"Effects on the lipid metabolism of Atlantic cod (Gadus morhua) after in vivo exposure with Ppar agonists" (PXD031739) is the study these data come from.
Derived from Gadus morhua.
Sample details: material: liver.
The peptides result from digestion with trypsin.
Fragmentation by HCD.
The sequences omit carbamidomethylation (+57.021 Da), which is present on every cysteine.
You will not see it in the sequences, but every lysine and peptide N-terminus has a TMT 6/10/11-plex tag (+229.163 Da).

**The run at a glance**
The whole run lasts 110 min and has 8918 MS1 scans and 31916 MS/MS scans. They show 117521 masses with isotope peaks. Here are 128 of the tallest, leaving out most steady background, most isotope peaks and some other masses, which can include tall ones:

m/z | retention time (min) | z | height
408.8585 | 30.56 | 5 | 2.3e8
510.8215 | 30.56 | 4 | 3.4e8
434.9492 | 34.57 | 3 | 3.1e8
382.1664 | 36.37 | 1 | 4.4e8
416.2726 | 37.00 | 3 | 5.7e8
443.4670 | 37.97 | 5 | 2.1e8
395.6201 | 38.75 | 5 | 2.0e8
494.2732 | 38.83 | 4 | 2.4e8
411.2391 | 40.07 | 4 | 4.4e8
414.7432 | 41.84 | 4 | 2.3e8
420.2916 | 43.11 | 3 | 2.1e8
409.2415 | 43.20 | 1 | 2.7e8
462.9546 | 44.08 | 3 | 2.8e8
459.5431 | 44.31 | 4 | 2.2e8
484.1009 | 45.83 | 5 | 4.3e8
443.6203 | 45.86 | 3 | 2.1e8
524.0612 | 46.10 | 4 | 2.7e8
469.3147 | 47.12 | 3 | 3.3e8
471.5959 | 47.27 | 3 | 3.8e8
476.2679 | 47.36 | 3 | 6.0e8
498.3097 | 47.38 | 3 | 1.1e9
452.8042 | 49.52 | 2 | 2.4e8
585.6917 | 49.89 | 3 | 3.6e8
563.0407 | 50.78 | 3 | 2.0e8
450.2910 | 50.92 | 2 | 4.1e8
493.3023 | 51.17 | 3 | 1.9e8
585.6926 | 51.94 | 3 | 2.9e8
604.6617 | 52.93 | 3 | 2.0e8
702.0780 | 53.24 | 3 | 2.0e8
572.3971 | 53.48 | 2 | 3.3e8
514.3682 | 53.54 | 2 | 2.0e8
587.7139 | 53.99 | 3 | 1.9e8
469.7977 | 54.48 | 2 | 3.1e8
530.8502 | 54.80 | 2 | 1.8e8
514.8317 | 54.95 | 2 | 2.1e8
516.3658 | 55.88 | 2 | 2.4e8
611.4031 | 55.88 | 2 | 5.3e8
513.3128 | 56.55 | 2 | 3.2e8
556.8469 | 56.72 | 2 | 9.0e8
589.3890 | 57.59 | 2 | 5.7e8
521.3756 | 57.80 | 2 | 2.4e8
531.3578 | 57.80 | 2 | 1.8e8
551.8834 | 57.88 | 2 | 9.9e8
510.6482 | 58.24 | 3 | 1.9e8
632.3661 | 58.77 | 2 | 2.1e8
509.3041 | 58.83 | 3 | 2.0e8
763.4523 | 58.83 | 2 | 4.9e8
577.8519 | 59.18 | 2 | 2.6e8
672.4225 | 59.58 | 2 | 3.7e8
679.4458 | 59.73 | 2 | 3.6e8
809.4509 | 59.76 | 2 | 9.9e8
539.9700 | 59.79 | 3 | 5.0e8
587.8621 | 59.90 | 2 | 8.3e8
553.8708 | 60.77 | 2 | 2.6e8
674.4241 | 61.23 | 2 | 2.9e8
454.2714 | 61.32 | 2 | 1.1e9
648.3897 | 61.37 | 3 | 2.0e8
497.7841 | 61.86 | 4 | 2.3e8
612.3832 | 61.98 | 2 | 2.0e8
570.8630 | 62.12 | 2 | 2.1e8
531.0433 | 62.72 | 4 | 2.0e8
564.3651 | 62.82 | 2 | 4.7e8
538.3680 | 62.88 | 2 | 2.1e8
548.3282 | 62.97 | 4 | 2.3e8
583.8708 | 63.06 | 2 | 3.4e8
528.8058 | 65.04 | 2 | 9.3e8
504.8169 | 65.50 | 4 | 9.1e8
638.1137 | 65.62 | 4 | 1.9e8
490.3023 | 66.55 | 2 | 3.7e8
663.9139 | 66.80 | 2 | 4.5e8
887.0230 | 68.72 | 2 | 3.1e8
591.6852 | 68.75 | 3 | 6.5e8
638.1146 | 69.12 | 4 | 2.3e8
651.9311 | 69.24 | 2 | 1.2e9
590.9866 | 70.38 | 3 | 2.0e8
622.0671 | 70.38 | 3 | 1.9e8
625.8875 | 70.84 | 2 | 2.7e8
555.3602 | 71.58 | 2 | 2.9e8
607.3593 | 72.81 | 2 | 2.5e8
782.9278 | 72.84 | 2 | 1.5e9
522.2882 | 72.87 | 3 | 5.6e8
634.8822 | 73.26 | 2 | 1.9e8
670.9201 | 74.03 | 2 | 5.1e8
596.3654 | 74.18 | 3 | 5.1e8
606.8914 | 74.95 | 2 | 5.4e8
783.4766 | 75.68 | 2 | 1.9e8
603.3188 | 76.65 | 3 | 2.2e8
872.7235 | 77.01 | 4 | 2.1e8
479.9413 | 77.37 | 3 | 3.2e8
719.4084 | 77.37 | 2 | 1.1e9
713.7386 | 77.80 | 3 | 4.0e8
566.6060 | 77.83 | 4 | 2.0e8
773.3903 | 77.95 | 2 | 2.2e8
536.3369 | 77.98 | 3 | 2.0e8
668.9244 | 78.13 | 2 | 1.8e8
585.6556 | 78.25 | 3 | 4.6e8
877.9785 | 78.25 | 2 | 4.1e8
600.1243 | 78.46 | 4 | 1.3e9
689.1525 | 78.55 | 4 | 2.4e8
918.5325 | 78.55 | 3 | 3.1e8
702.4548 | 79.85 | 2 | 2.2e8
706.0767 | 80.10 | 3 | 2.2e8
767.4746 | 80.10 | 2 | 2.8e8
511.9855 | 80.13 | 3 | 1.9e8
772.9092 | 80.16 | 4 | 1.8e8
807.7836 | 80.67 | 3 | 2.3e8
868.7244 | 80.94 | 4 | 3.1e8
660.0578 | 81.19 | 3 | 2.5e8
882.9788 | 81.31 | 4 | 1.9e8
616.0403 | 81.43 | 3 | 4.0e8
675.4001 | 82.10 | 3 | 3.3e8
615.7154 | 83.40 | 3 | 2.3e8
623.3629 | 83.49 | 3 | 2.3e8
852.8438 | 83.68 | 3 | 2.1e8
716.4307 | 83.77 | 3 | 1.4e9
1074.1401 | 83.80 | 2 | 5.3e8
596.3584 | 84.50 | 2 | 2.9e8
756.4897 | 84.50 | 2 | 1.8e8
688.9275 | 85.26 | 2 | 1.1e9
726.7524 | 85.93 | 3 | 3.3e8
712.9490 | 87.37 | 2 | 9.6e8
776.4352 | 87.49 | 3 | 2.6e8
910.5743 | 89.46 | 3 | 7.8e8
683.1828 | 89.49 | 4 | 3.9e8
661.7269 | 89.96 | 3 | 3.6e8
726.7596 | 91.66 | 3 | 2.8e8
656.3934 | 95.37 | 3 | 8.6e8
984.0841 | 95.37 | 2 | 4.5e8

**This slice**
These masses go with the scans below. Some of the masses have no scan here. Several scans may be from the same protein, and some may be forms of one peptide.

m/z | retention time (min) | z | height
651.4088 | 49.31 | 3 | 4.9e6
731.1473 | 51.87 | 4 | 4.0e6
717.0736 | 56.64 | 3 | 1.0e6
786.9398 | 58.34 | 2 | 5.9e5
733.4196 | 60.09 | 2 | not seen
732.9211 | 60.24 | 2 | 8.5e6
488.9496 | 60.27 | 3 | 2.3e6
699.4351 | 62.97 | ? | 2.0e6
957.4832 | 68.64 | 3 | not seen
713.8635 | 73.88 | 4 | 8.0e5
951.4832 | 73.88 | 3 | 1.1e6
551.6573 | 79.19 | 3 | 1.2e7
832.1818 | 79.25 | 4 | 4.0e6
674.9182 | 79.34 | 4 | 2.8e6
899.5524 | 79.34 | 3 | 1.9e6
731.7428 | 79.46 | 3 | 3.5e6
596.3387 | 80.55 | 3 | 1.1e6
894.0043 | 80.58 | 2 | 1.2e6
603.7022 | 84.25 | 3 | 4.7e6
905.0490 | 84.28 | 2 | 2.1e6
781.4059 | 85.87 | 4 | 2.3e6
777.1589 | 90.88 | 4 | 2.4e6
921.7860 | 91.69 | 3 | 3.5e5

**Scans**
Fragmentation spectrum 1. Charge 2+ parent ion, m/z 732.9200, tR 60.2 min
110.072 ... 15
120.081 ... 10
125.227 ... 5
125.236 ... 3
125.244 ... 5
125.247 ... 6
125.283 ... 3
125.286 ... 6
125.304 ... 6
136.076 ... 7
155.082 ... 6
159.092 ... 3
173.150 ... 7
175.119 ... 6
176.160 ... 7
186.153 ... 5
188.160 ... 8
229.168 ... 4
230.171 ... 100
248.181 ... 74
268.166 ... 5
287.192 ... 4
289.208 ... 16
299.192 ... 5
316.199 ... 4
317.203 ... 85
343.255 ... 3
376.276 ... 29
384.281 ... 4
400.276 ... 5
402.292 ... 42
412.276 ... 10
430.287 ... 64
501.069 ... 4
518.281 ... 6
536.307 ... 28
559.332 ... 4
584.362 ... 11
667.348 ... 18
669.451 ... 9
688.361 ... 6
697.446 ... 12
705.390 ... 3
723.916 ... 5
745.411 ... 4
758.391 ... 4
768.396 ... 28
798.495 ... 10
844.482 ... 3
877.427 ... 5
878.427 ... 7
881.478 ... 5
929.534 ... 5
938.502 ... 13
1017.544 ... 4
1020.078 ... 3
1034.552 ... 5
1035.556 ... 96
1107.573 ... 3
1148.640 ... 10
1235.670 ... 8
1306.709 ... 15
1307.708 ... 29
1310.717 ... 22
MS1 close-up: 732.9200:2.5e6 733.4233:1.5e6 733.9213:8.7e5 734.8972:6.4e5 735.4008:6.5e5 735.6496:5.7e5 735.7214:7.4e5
Peaks accounted for: 376.276 y1, 536.307 y2, 667.348 y3, 768.396 y4, 881.478 y5, 938.502 y6, 1035.556 y7, 518.281 y7^2, 1148.640 y8, 317.203 b1, 430.287 b2, 584.362 b4, 697.446 b5, 798.495 b6, 929.534 b7, 1017.544 y7-H2O, 412.276 b2-H2O, 289.208 a1, 402.292 a2, 669.451 a5, 723.916 precursor-H2O^2, 155.082 int. PG, 268.166 int. LPG, 230.171 whole tag
Peptide candidates:
* SLPGLTMCK [high]

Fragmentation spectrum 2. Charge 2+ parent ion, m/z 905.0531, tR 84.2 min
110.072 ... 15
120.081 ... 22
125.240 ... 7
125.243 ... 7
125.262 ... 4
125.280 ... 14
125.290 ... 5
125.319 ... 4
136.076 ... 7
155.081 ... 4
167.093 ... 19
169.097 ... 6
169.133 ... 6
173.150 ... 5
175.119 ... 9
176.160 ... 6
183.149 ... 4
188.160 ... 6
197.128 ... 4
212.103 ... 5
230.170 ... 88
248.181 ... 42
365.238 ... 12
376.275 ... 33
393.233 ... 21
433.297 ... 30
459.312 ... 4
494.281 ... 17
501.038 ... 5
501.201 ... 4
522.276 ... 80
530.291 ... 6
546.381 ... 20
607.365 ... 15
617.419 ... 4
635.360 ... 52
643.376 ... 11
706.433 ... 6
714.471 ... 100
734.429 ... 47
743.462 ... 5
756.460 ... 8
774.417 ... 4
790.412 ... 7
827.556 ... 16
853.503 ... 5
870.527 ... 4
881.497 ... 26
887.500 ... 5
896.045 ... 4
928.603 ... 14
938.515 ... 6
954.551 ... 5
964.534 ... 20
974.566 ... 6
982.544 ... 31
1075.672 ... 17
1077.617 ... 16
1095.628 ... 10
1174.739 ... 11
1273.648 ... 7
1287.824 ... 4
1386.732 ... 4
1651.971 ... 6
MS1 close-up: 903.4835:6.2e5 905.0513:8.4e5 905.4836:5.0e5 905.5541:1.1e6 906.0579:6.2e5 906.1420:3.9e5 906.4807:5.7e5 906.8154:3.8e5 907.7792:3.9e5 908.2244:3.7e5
Peaks accounted for: 376.275 y1, 433.297 y2, 546.381 y3, 617.419 y4, 714.471 y5, 827.556 y6, 928.603 y7, 1075.672 y8, 1174.739 y9, 1287.824 y10, 393.233 b1, 522.276 b2, 635.360 b3, 734.429 b4, 881.497 b5, 982.544 b6, 1095.628 b7, 964.534 b6-H2O, 1077.617 b7-H2O, 365.238 a1, 494.281 a2, 607.365 a3, 706.433 a4, 853.503 a5, 954.551 a6, 896.045 precursor-H2O^2, 169.097 int. PA, 120.081 Imm-F, 136.076 Imm-Y, 230.170 whole tag
Peptide candidates:
* YEIVFTLPALGK [high]

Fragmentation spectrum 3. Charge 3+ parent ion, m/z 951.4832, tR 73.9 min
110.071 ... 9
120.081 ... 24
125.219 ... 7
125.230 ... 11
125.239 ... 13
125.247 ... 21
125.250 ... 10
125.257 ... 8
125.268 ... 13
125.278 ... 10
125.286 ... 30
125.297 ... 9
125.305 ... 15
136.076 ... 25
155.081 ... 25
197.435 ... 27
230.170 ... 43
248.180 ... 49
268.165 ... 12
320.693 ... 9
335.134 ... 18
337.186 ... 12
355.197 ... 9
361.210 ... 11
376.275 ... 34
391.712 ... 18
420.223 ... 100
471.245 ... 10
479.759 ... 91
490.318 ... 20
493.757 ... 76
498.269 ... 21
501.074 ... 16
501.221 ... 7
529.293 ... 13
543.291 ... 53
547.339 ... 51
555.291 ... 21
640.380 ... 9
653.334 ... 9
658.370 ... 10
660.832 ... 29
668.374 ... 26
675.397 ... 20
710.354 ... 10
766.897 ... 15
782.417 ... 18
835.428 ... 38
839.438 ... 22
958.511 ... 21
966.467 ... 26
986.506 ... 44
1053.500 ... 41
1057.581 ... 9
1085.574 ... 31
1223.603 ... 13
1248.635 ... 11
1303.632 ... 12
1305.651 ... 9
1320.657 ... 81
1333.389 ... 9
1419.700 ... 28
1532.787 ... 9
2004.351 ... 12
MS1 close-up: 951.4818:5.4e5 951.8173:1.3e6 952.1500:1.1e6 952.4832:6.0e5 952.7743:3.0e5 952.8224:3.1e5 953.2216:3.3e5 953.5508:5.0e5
Peaks accounted for: 376.275 y1, 490.318 y2, 547.339 y3, 675.397 y4, 835.428 y5, 966.467 y6, 1053.500 y7, 1223.603 y9, 1320.657 y10, 660.832 y10^2, 361.210 b1, 498.269 b2, 555.291 b3, 668.374 b4, 782.417 b5, 391.712 b5^2, 839.438 b6, 420.223 b6^2, 986.506 b7, 493.757 b7^2, 1085.574 b8, 543.291 b8^2, 1248.635 b9, 1305.651 b10, 653.334 b10^2, 1419.700 b11, 710.354 b11^2, 1532.787 b12, 766.897 b12^2, 658.370 y4-NH3, 1303.632 y10-NH3, 640.380 a4, 958.511 a7, 1057.581 a8, 155.081 int. PG, 268.165 int. LPG, 335.134 int. YGN, 355.197 int. PGLS, 110.071 Imm-H, 120.081 Imm-F, 136.076 Imm-Y, 230.170 whole tag
Peptide candidates:
* MHGINGFVYGNLPGLSMCQGNK [high]

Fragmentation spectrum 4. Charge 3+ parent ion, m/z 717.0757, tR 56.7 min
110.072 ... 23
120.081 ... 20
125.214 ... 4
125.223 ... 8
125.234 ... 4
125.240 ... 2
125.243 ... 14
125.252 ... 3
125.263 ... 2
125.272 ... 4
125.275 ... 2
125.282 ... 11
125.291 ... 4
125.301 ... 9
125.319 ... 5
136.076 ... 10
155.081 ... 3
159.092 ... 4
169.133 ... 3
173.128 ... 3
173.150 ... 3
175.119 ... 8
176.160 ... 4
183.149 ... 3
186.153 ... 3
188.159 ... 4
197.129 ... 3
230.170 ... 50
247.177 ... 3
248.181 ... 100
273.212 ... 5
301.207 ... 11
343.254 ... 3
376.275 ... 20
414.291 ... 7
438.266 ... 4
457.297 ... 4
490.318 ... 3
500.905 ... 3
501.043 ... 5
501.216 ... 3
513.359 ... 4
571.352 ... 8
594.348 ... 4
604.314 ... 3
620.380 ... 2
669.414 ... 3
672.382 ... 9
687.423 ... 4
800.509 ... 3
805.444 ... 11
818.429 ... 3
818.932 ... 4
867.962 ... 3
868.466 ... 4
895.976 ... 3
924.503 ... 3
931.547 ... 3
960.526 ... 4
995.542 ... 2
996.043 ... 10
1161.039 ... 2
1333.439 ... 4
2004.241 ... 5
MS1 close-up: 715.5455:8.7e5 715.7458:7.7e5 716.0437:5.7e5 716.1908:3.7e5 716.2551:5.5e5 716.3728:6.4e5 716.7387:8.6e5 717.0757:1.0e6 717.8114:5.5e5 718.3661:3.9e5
Peaks accounted for: 376.275 y1, 594.348 y3, 805.444 y5, 818.429 y12^2, 867.962 y13^2, 924.503 y14^2, 301.207 b1, 414.291 b2, 513.359 b3, 687.423 b5, 800.509 b6, 931.547 b7, 672.382 b10^2, 669.414 b5-H2O, 273.212 a1, 230.170 whole tag, 818.932 y12^2 M+1, 868.466 y13^2 M+1
Peptide candidates:
* AIVSSLMQQRPNSMK at M+1 [high]

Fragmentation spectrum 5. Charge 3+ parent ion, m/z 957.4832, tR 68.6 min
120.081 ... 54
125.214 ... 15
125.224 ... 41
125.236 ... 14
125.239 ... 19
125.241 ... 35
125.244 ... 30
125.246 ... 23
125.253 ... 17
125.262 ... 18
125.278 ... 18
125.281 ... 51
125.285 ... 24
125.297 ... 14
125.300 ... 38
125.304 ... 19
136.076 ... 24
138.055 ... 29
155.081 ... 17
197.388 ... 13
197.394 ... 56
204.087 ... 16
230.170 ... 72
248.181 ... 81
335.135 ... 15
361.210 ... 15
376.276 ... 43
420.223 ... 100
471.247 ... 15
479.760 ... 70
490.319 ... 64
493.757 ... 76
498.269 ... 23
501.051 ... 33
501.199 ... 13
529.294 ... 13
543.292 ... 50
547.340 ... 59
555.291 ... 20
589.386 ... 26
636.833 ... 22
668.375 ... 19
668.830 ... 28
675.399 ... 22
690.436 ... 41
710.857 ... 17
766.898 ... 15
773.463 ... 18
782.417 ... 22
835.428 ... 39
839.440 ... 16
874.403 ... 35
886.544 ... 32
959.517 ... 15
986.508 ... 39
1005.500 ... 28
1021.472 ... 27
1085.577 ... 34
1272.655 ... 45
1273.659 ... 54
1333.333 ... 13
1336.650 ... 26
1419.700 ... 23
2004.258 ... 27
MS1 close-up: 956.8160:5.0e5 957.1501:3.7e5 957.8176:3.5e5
Peaks accounted for: 376.276 y1, 490.319 y2, 547.340 y3, 675.399 y4, 835.428 y5, 1336.650 y10, 668.830 y10^2, 361.210 b1, 498.269 b2, 555.291 b3, 668.375 b4, 782.417 b5, 839.440 b6, 420.223 b6^2, 986.508 b7, 493.757 b7^2, 1085.577 b8, 543.292 b8^2, 1419.700 b11, 766.898 b12^2, 1005.500 y7-CH4SO, 1272.655 y10-CH4SO, 636.833 y10-CH4SO^2, 335.135 int. YGN, 120.081 Imm-F, 136.076 Imm-Y, 230.170 whole tag, 1273.659 y10-CH4SO M+1
Peptide candidates:
* MHGINGFVYGNLPGLSM[+15.9949]CQGNK at M+2 [fairly high]
* MHGINGFVYGNLP[+15.9949]GLSMCQGNK at M+2 [very low]

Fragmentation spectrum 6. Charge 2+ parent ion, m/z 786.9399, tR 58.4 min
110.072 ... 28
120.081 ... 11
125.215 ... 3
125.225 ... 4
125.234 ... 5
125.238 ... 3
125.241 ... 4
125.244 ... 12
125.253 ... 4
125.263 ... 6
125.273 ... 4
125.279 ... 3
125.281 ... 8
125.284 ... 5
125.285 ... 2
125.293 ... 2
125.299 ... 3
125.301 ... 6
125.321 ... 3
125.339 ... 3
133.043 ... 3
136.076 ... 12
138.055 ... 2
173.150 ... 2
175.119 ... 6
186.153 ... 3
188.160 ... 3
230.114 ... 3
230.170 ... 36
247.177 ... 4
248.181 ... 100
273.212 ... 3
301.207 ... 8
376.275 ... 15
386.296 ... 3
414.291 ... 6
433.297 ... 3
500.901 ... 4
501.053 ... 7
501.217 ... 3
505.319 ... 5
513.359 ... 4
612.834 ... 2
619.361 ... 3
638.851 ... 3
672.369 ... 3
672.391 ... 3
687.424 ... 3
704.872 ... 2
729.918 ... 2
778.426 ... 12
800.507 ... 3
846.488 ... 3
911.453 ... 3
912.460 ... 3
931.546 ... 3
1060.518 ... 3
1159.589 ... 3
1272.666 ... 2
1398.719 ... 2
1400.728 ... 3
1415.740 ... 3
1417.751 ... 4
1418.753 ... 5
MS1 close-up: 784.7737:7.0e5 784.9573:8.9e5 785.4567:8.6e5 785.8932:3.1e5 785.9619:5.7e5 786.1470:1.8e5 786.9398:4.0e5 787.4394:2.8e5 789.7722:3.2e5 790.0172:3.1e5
Peaks accounted for: 230.114 y2, 1060.518 y9, 1159.589 y10, 1272.666 y11, 301.207 b1, 414.291 b2, 513.359 b3, 687.424 b5, 800.507 b6, 931.546 b7, 672.391 b10^2, 273.212 a1, 386.296 a2, 778.426 precursor-NH3^2, 230.170 whole tag
Peptide candidates:
* AIVSSLMQQRPN [fairly high]

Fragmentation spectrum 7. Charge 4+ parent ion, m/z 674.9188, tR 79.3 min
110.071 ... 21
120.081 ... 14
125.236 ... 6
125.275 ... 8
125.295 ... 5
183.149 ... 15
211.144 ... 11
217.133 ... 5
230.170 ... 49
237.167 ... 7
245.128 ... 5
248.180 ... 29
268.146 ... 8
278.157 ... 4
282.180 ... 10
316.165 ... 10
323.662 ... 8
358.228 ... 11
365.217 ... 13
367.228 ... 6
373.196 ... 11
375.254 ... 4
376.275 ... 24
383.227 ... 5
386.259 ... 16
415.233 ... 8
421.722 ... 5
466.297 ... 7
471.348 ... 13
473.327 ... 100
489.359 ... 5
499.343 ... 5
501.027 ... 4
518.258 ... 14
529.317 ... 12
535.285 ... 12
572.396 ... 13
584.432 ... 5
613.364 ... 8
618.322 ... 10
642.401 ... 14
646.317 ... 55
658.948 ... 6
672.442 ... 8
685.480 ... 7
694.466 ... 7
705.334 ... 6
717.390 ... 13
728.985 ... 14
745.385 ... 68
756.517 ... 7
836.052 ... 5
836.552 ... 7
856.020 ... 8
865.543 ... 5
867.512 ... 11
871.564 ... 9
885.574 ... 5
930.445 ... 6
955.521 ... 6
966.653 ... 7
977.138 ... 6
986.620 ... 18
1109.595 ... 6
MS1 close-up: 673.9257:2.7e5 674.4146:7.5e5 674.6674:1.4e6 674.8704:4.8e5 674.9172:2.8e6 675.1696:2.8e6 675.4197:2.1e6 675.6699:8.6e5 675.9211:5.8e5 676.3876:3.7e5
Peaks accounted for: 376.275 y1, 473.327 y2, 237.167 y2^2, 572.396 y3, 986.620 y7, 672.442 y8^2, 728.985 y9^2, 836.052 y11^2, 871.564 y12^2, 358.228 b1, 518.258 b2, 646.317 b3, 745.385 b4, 955.521 b6, 856.020 b11^2, 1109.595 b8-H2O, 618.322 a3, 717.390 a4, 183.149 int. PL-CO, 211.144 int. PL, 217.133 int. PF-CO, 245.128 int. PF, 282.180 int. PLA, 316.165 int. PFA, 383.227 int. PLAT, 415.233 int. PFAV, 471.348 int. IK, 584.432 int. IIK, 685.480 int. TIIK, 120.081 Imm-F, 230.170 whole tag, 836.552 y11^2 M+1
Peptide candidates:
* QCQVPLATIIKPFAVVPK [high]

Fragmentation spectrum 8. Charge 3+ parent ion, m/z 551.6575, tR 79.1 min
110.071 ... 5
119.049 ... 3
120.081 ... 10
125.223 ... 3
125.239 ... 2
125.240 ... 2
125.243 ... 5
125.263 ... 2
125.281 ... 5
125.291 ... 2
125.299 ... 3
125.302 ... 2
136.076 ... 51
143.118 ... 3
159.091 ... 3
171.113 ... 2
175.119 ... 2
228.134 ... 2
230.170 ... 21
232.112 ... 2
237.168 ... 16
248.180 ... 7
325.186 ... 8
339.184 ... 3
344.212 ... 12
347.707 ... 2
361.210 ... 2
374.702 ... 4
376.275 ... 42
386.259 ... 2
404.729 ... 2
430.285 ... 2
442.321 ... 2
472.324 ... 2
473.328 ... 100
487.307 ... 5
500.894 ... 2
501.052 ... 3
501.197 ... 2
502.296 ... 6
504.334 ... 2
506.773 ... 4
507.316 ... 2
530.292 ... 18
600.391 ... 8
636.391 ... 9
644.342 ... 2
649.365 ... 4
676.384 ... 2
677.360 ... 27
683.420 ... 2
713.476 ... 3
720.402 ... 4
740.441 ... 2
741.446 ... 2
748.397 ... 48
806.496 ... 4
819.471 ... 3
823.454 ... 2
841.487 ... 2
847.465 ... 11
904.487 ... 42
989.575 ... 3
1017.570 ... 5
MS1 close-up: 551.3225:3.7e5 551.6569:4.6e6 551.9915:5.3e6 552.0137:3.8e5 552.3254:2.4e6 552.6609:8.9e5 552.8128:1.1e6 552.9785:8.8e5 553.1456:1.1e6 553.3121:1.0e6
Peaks accounted for: none
Peptide candidates: none found

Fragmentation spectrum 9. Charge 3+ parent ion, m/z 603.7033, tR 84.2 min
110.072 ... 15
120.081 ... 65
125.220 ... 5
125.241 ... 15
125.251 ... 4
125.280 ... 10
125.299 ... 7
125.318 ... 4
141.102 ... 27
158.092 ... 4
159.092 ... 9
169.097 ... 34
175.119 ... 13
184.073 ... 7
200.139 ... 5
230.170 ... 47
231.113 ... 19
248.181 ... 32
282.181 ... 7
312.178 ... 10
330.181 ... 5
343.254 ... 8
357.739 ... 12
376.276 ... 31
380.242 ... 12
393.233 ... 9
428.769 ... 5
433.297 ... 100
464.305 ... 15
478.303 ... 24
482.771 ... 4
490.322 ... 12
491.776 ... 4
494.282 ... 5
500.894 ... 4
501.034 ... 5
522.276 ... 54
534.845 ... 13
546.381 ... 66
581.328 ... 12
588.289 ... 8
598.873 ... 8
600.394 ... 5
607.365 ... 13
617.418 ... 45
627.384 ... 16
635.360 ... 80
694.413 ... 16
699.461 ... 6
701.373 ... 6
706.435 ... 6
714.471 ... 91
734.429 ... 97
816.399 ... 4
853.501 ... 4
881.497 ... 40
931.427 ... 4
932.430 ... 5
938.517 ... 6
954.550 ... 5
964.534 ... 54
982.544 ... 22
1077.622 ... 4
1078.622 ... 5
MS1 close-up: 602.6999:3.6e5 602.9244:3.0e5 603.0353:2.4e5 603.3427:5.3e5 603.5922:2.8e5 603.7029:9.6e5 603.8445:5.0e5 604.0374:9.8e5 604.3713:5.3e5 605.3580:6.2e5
Same neutral mass as scan 2, at another charge and at about the same time. The peaks in common include that scan's b4, b5, b6, y1, y2, y3, y4 and y5.
Peaks accounted for: 376.276 y1, 433.297 y2, 546.381 y3, 617.418 y4, 714.471 y5, 357.739 y5^2, 393.233 b1, 522.276 b2, 635.360 b3, 734.429 b4, 881.497 b5, 982.544 b6, 600.394 y4-NH3, 964.534 b6-H2O, 1077.622 b7-H2O, 494.282 a2, 607.365 a3, 706.435 a4, 853.501 a5, 954.550 a6, 141.102 int. PA-CO, 169.097 int. PA, 282.181 int. LPA, 120.081 Imm-F, 230.170 whole tag, 1078.622 b7-H2O M+1
Peptide candidates:
* YEIVFTLPALGK [high]

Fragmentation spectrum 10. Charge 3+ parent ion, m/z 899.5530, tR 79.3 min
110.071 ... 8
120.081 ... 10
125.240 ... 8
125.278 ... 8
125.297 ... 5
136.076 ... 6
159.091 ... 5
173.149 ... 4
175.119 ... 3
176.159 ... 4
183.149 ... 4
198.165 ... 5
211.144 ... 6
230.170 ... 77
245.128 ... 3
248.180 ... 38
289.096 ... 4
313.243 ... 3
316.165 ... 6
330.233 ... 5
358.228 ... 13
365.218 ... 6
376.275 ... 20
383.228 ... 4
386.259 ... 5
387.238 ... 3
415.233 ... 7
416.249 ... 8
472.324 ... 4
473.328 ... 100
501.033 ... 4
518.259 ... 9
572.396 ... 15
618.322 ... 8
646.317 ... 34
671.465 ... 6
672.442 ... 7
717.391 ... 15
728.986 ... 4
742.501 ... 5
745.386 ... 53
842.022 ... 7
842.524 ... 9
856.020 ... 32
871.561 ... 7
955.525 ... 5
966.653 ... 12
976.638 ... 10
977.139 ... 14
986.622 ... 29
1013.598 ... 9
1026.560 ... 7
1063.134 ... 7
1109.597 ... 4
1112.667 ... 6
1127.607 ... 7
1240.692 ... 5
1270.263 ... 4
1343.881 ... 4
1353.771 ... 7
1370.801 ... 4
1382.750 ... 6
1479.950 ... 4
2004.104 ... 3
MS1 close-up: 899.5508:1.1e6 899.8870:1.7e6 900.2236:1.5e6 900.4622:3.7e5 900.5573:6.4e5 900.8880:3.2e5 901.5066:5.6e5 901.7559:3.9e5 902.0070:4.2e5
The same neutral mass as scan 7, in a different charge state and at about the same time. Recurring here: scan 7's b6, b11^2, y1, y2, y3, y7, y8^2 and y9^2.
Peaks accounted for: 376.275 y1, 473.328 y2, 572.396 y3, 671.465 y4, 742.501 y5, 986.622 y7, 1343.881 y8, 672.442 y8^2, 728.986 y9^2, 976.638 y14^2, 358.228 b1, 518.259 b2, 646.317 b3, 745.386 b4, 955.525 b6, 1026.560 b7, 1127.607 b8, 1240.692 b9, 1353.771 b10, 856.020 b11^2, 1013.598 b14^2, 1063.134 b15^2, 1112.667 b16^2, 1109.597 b8-H2O, 330.233 a1, 618.322 a3, 717.391 a4, 183.149 int. PL-CO, 211.144 int. PL, 245.128 int. PF, 289.096 int. CQ, 316.165 int. PFA, 383.228 int. PLAT, 415.233 int. PFAV, 120.081 Imm-F, 230.170 whole tag, 977.139 y14^2 M+1
Peptide candidates:
* QCQVPLATIIKPFAVVPK [high]

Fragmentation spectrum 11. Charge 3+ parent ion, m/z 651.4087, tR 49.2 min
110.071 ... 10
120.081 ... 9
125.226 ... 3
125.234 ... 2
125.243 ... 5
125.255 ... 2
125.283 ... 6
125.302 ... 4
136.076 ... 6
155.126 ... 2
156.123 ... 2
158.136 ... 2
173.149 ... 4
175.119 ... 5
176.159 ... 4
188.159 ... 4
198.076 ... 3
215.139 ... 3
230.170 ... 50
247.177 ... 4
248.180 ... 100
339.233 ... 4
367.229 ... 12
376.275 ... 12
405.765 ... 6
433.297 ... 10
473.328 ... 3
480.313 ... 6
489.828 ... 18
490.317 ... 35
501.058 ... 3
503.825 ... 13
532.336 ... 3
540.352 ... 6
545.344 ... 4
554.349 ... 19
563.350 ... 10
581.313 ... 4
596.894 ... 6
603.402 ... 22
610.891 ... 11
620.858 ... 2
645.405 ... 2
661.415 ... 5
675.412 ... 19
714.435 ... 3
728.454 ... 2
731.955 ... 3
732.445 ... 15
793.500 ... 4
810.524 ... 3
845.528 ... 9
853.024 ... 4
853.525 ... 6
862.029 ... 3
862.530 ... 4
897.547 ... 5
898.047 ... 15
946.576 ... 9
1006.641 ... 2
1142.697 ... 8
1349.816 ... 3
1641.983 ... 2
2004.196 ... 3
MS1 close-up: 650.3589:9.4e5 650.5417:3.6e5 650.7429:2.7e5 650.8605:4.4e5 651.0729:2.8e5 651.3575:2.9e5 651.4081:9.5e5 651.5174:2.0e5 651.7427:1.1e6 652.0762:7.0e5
Peaks accounted for: 376.275 y1, 490.317 y2, 603.402 y3, 732.445 y4, 610.891 b4^2, 1349.816 b5, 675.412 b5^2, 731.955 b6^2, 714.435 y4-H2O, 645.405 precursor-H2O^3, 230.170 whole tag
Peptide candidates:
* EM[+15.9949]KKELNK [very low]

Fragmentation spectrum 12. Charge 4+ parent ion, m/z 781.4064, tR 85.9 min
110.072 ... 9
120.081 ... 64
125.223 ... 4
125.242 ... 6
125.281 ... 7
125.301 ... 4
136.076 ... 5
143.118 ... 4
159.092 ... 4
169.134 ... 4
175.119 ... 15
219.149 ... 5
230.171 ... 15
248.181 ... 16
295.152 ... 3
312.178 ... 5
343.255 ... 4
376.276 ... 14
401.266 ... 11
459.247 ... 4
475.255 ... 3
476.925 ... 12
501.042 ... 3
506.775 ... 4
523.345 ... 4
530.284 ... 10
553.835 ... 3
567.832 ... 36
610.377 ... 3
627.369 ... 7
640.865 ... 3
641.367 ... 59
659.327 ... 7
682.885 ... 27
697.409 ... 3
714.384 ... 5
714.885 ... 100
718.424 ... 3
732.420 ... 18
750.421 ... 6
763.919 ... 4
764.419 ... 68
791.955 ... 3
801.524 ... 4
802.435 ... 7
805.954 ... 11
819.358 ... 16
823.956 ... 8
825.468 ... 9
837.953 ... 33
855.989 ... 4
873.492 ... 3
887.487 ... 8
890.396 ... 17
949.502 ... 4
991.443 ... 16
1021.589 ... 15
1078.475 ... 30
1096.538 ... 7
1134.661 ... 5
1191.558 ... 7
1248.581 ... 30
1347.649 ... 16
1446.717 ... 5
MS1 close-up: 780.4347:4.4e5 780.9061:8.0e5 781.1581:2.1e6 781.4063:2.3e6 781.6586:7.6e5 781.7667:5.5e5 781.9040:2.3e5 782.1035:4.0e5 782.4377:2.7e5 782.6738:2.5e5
Peaks accounted for: 175.119 y1, 312.178 y2, 459.247 y3, 530.284 y4, 659.327 y5, 819.358 y6, 890.396 y7, 991.443 y8, 1078.475 y9, 1191.558 y10, 1248.581 y11, 1347.649 y12, 1446.717 y13, 801.524 b3, 401.266 b3^2, 1134.661 b6, 567.832 b6^2, 641.367 b7^2, 714.885 b8^2, 764.419 b9^2, 837.953 b10^2, 887.487 b11^2, 295.152 y2-NH3, 110.072 Imm-H, 120.081 Imm-F, 230.171 whole tag
Peptide candidates:
* KVDFGEFM[+15.9949]VFVVGLSTACEAFHR at M+2 [high]

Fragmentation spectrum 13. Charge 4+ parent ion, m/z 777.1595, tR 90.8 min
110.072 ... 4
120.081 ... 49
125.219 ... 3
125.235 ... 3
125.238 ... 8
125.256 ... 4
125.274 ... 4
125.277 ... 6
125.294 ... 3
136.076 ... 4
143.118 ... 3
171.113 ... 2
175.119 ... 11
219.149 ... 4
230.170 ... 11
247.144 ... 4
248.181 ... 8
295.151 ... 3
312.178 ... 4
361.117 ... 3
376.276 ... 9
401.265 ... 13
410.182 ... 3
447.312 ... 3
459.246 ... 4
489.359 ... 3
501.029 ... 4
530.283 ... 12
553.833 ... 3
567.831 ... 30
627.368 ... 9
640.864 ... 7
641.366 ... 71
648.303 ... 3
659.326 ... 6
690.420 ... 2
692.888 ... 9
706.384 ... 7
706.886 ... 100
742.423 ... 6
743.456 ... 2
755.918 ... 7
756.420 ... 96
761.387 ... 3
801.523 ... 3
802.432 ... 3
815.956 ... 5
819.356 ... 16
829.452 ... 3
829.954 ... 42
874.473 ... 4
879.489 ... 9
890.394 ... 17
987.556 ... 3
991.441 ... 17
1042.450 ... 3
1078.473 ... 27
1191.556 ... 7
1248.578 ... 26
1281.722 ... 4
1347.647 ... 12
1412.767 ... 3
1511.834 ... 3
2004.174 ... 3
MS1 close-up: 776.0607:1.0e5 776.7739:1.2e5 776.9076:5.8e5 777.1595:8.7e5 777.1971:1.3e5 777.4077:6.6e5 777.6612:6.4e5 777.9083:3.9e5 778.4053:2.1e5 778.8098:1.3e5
Peaks accounted for: 175.119 y1, 312.178 y2, 459.246 y3, 530.283 y4, 659.326 y5, 819.356 y6, 410.182 y6^2, 890.394 y7, 991.441 y8, 1078.473 y9, 1191.556 y10, 1248.578 y11, 1347.647 y12, 801.523 b3, 401.265 b3^2, 567.831 b6^2, 1281.722 b7, 641.366 b7^2, 1412.767 b8, 706.886 b8^2, 1511.834 b9, 756.420 b9^2, 829.954 b10^2, 879.489 b11^2, 295.151 y2-NH3, 143.118 int. GL-CO, 171.113 int. GL, 219.149 int. VF-CO, 247.144 int. VF, 361.117 int. ACE, 110.072 Imm-H, 120.081 Imm-F, 230.170 whole tag
Peptide candidates:
* KVDFGEFMVFVVGLSTACEAFHR at M+1 [high]

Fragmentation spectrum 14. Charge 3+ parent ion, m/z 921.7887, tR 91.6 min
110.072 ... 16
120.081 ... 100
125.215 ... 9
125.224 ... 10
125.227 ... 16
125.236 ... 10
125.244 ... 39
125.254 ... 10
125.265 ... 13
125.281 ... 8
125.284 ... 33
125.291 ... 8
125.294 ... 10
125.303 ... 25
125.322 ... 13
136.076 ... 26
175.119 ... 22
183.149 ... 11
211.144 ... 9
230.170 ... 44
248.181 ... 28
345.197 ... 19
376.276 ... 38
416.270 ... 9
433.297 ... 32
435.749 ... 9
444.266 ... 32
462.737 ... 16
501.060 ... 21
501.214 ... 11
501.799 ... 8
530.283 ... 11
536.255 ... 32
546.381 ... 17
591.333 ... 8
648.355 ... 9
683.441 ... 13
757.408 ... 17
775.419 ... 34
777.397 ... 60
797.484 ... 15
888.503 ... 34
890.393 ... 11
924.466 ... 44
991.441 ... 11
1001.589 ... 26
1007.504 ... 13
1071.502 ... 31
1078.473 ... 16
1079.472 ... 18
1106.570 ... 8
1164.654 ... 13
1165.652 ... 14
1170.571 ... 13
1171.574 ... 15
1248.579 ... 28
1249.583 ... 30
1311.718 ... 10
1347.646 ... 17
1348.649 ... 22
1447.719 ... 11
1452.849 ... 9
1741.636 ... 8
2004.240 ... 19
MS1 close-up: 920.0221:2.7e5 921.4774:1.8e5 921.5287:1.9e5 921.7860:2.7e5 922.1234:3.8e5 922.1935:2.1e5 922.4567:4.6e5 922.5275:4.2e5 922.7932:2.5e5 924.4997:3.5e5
Peaks accounted for: 175.119 y1, 530.283 y4, 890.393 y7, 991.441 y8, 1078.473 y9, 1248.579 y11, 1347.646 y12, 444.266 b2, 591.333 b3, 648.355 b4, 777.397 b5, 924.466 b6, 1071.502 b7, 1170.571 b8, 1007.504 b7-CH4SO, 1106.570 b8-CH4SO, 416.270 a2, 110.072 Imm-H, 120.081 Imm-F, 230.170 whole tag, 1079.472 y9 M+1, 1171.574 b8 M+1, 1249.583 y11 M+1, 1348.649 y12 M+1
Peptide candidates:
* VDFGEFM[+15.9949]VFVVGLSTACEAFHR [high]

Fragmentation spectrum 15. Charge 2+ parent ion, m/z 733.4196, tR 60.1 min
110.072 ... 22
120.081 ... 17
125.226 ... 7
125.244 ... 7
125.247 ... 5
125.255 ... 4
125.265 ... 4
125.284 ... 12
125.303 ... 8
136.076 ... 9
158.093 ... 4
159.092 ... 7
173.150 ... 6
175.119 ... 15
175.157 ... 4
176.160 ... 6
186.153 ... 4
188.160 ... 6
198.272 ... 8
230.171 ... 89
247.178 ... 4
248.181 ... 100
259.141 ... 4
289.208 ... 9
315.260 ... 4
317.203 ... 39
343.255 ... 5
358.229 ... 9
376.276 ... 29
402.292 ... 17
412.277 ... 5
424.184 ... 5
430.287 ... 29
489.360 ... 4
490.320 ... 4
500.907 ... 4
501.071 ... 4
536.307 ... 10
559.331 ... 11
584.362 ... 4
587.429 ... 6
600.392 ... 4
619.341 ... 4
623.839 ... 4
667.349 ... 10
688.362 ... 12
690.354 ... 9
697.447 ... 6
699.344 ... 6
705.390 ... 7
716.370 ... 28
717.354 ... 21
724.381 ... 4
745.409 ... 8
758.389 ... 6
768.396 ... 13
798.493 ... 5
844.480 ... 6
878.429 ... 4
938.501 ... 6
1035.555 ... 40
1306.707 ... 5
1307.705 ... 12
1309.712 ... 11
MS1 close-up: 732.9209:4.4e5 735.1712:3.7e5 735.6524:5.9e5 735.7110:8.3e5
Peaks accounted for: 376.276 y1, 536.307 y2, 667.349 y3, 768.396 y4, 938.501 y6, 1035.555 y7, 317.203 b1, 430.287 b2, 584.362 b4, 697.447 b5, 798.493 b6, 412.277 b2-H2O, 289.208 a1, 402.292 a2, 230.171 whole tag
Peptide candidates:
* SLPGLTMCK at M+1 [high]

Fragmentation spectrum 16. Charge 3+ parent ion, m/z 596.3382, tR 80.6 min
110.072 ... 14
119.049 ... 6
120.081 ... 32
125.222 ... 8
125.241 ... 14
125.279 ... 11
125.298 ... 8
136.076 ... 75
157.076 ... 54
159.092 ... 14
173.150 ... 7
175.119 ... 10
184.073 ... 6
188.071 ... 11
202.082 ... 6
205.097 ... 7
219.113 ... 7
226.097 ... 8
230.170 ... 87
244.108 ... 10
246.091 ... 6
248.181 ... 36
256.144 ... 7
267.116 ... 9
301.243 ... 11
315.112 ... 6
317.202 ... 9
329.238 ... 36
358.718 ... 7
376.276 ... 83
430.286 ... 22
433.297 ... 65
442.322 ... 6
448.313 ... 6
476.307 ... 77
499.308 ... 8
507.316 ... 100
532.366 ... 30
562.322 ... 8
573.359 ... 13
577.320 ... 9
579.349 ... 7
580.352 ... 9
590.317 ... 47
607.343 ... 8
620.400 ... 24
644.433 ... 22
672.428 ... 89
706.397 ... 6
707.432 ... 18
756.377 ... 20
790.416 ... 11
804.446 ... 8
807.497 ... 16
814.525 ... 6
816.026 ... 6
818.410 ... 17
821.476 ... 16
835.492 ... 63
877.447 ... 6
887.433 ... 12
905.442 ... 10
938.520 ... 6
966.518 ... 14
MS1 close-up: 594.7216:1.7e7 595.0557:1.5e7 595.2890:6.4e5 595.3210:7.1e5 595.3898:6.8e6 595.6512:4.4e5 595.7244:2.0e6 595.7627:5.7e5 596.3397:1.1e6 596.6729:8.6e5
Peaks accounted for: 376.276 y1, 507.316 y2, 620.400 y3, 707.432 y4, 821.476 y5, 329.238 b1, 476.307 b2, 573.359 b3, 672.428 b4, 835.492 b5, 804.446 y5-NH3, 301.243 a1, 448.313 a2, 644.433 a4, 807.497 a5, 184.073 int. NS-H2O, 202.082 int. NS, 246.091 int. MN, 120.081 Imm-F, 136.076 Imm-Y, 230.170 whole tag
Peptide candidates:
* VFPVYMNSLMK [high]

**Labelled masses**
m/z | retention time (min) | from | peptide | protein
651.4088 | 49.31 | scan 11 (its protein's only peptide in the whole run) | EM[+15.9949]KKELNK (only a guess) | map1b, if the peptide is right (rests on one peptide)
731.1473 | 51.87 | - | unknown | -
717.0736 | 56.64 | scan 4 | AIVSSLMQQRPNSMK at M+1 | SEC24D
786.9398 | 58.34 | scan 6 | AIVSSLMQQRPN | SEC24D
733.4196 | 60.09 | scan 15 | SLPGLTMCK at M+1 | ferroxidase (A0A8C5A532)
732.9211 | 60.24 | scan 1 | SLPGLTMCK | ferroxidase (A0A8C5A532)
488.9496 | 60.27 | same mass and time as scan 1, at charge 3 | SLPGLTMCK | ferroxidase (A0A8C5A532)
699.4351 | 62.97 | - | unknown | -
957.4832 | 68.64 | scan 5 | MHGINGFVYGNLPGLSM[+15.9949]CQGNK at M+2 (site uncertain) | ferroxidase (A0A8C5A532)
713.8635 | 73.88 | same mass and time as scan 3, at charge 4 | MHGINGFVYGNLPGLSMCQGNK | ferroxidase (A0A8C5A532)
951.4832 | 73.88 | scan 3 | MHGINGFVYGNLPGLSMCQGNK | ferroxidase (A0A8C5A532)
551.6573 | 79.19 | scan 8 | unknown | -
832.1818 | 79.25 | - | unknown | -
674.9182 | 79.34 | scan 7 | QCQVPLATIIKPFAVVPK | SEC24D
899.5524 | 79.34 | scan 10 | QCQVPLATIIKPFAVVPK | SEC24D
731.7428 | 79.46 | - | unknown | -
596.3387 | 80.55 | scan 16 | VFPVYMNSLMK | SEC24D
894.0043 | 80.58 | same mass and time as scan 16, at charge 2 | VFPVYMNSLMK | SEC24D
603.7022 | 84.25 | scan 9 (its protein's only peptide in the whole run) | YEIVFTLPALGK | c17h20orf27 (rests on one peptide)
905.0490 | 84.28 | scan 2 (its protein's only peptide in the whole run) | YEIVFTLPALGK | c17h20orf27 (rests on one peptide)
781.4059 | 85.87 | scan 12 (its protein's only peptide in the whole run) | KVDFGEFM[+15.9949]VFVVGLSTACEAFHR at M+2 | s100a10b (rests on one peptide)
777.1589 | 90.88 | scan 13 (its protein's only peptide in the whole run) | KVDFGEFMVFVVGLSTACEAFHR at M+1 | s100a10b (rests on one peptide)
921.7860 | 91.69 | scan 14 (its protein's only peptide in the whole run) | VDFGEFM[+15.9949]VFVVGLSTACEAFHR | s100a10b (rests on one peptide)

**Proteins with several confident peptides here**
- Scans 1, 3, 5 and 15: 2 peptides of ferroxidase (CP, A0A8C5A532). These scans cover residues 263-284 and 616-624 of its 1088 residues.
- Scans 4, 6, 7, 10 and 16: 4 peptides of SEC24 homolog D, COPII coat complex component (SEC24D, A0A8C5BVG3). These scans cover residues 440-457, 953-963 and 1084-1098 of its 1144 residues.
- Scans 12, 13 and 14: 2 peptides of EF-hand domain-containing protein (s100a10b, A0A8C5BHE7). These scans cover residues 126-148 of its 157 residues.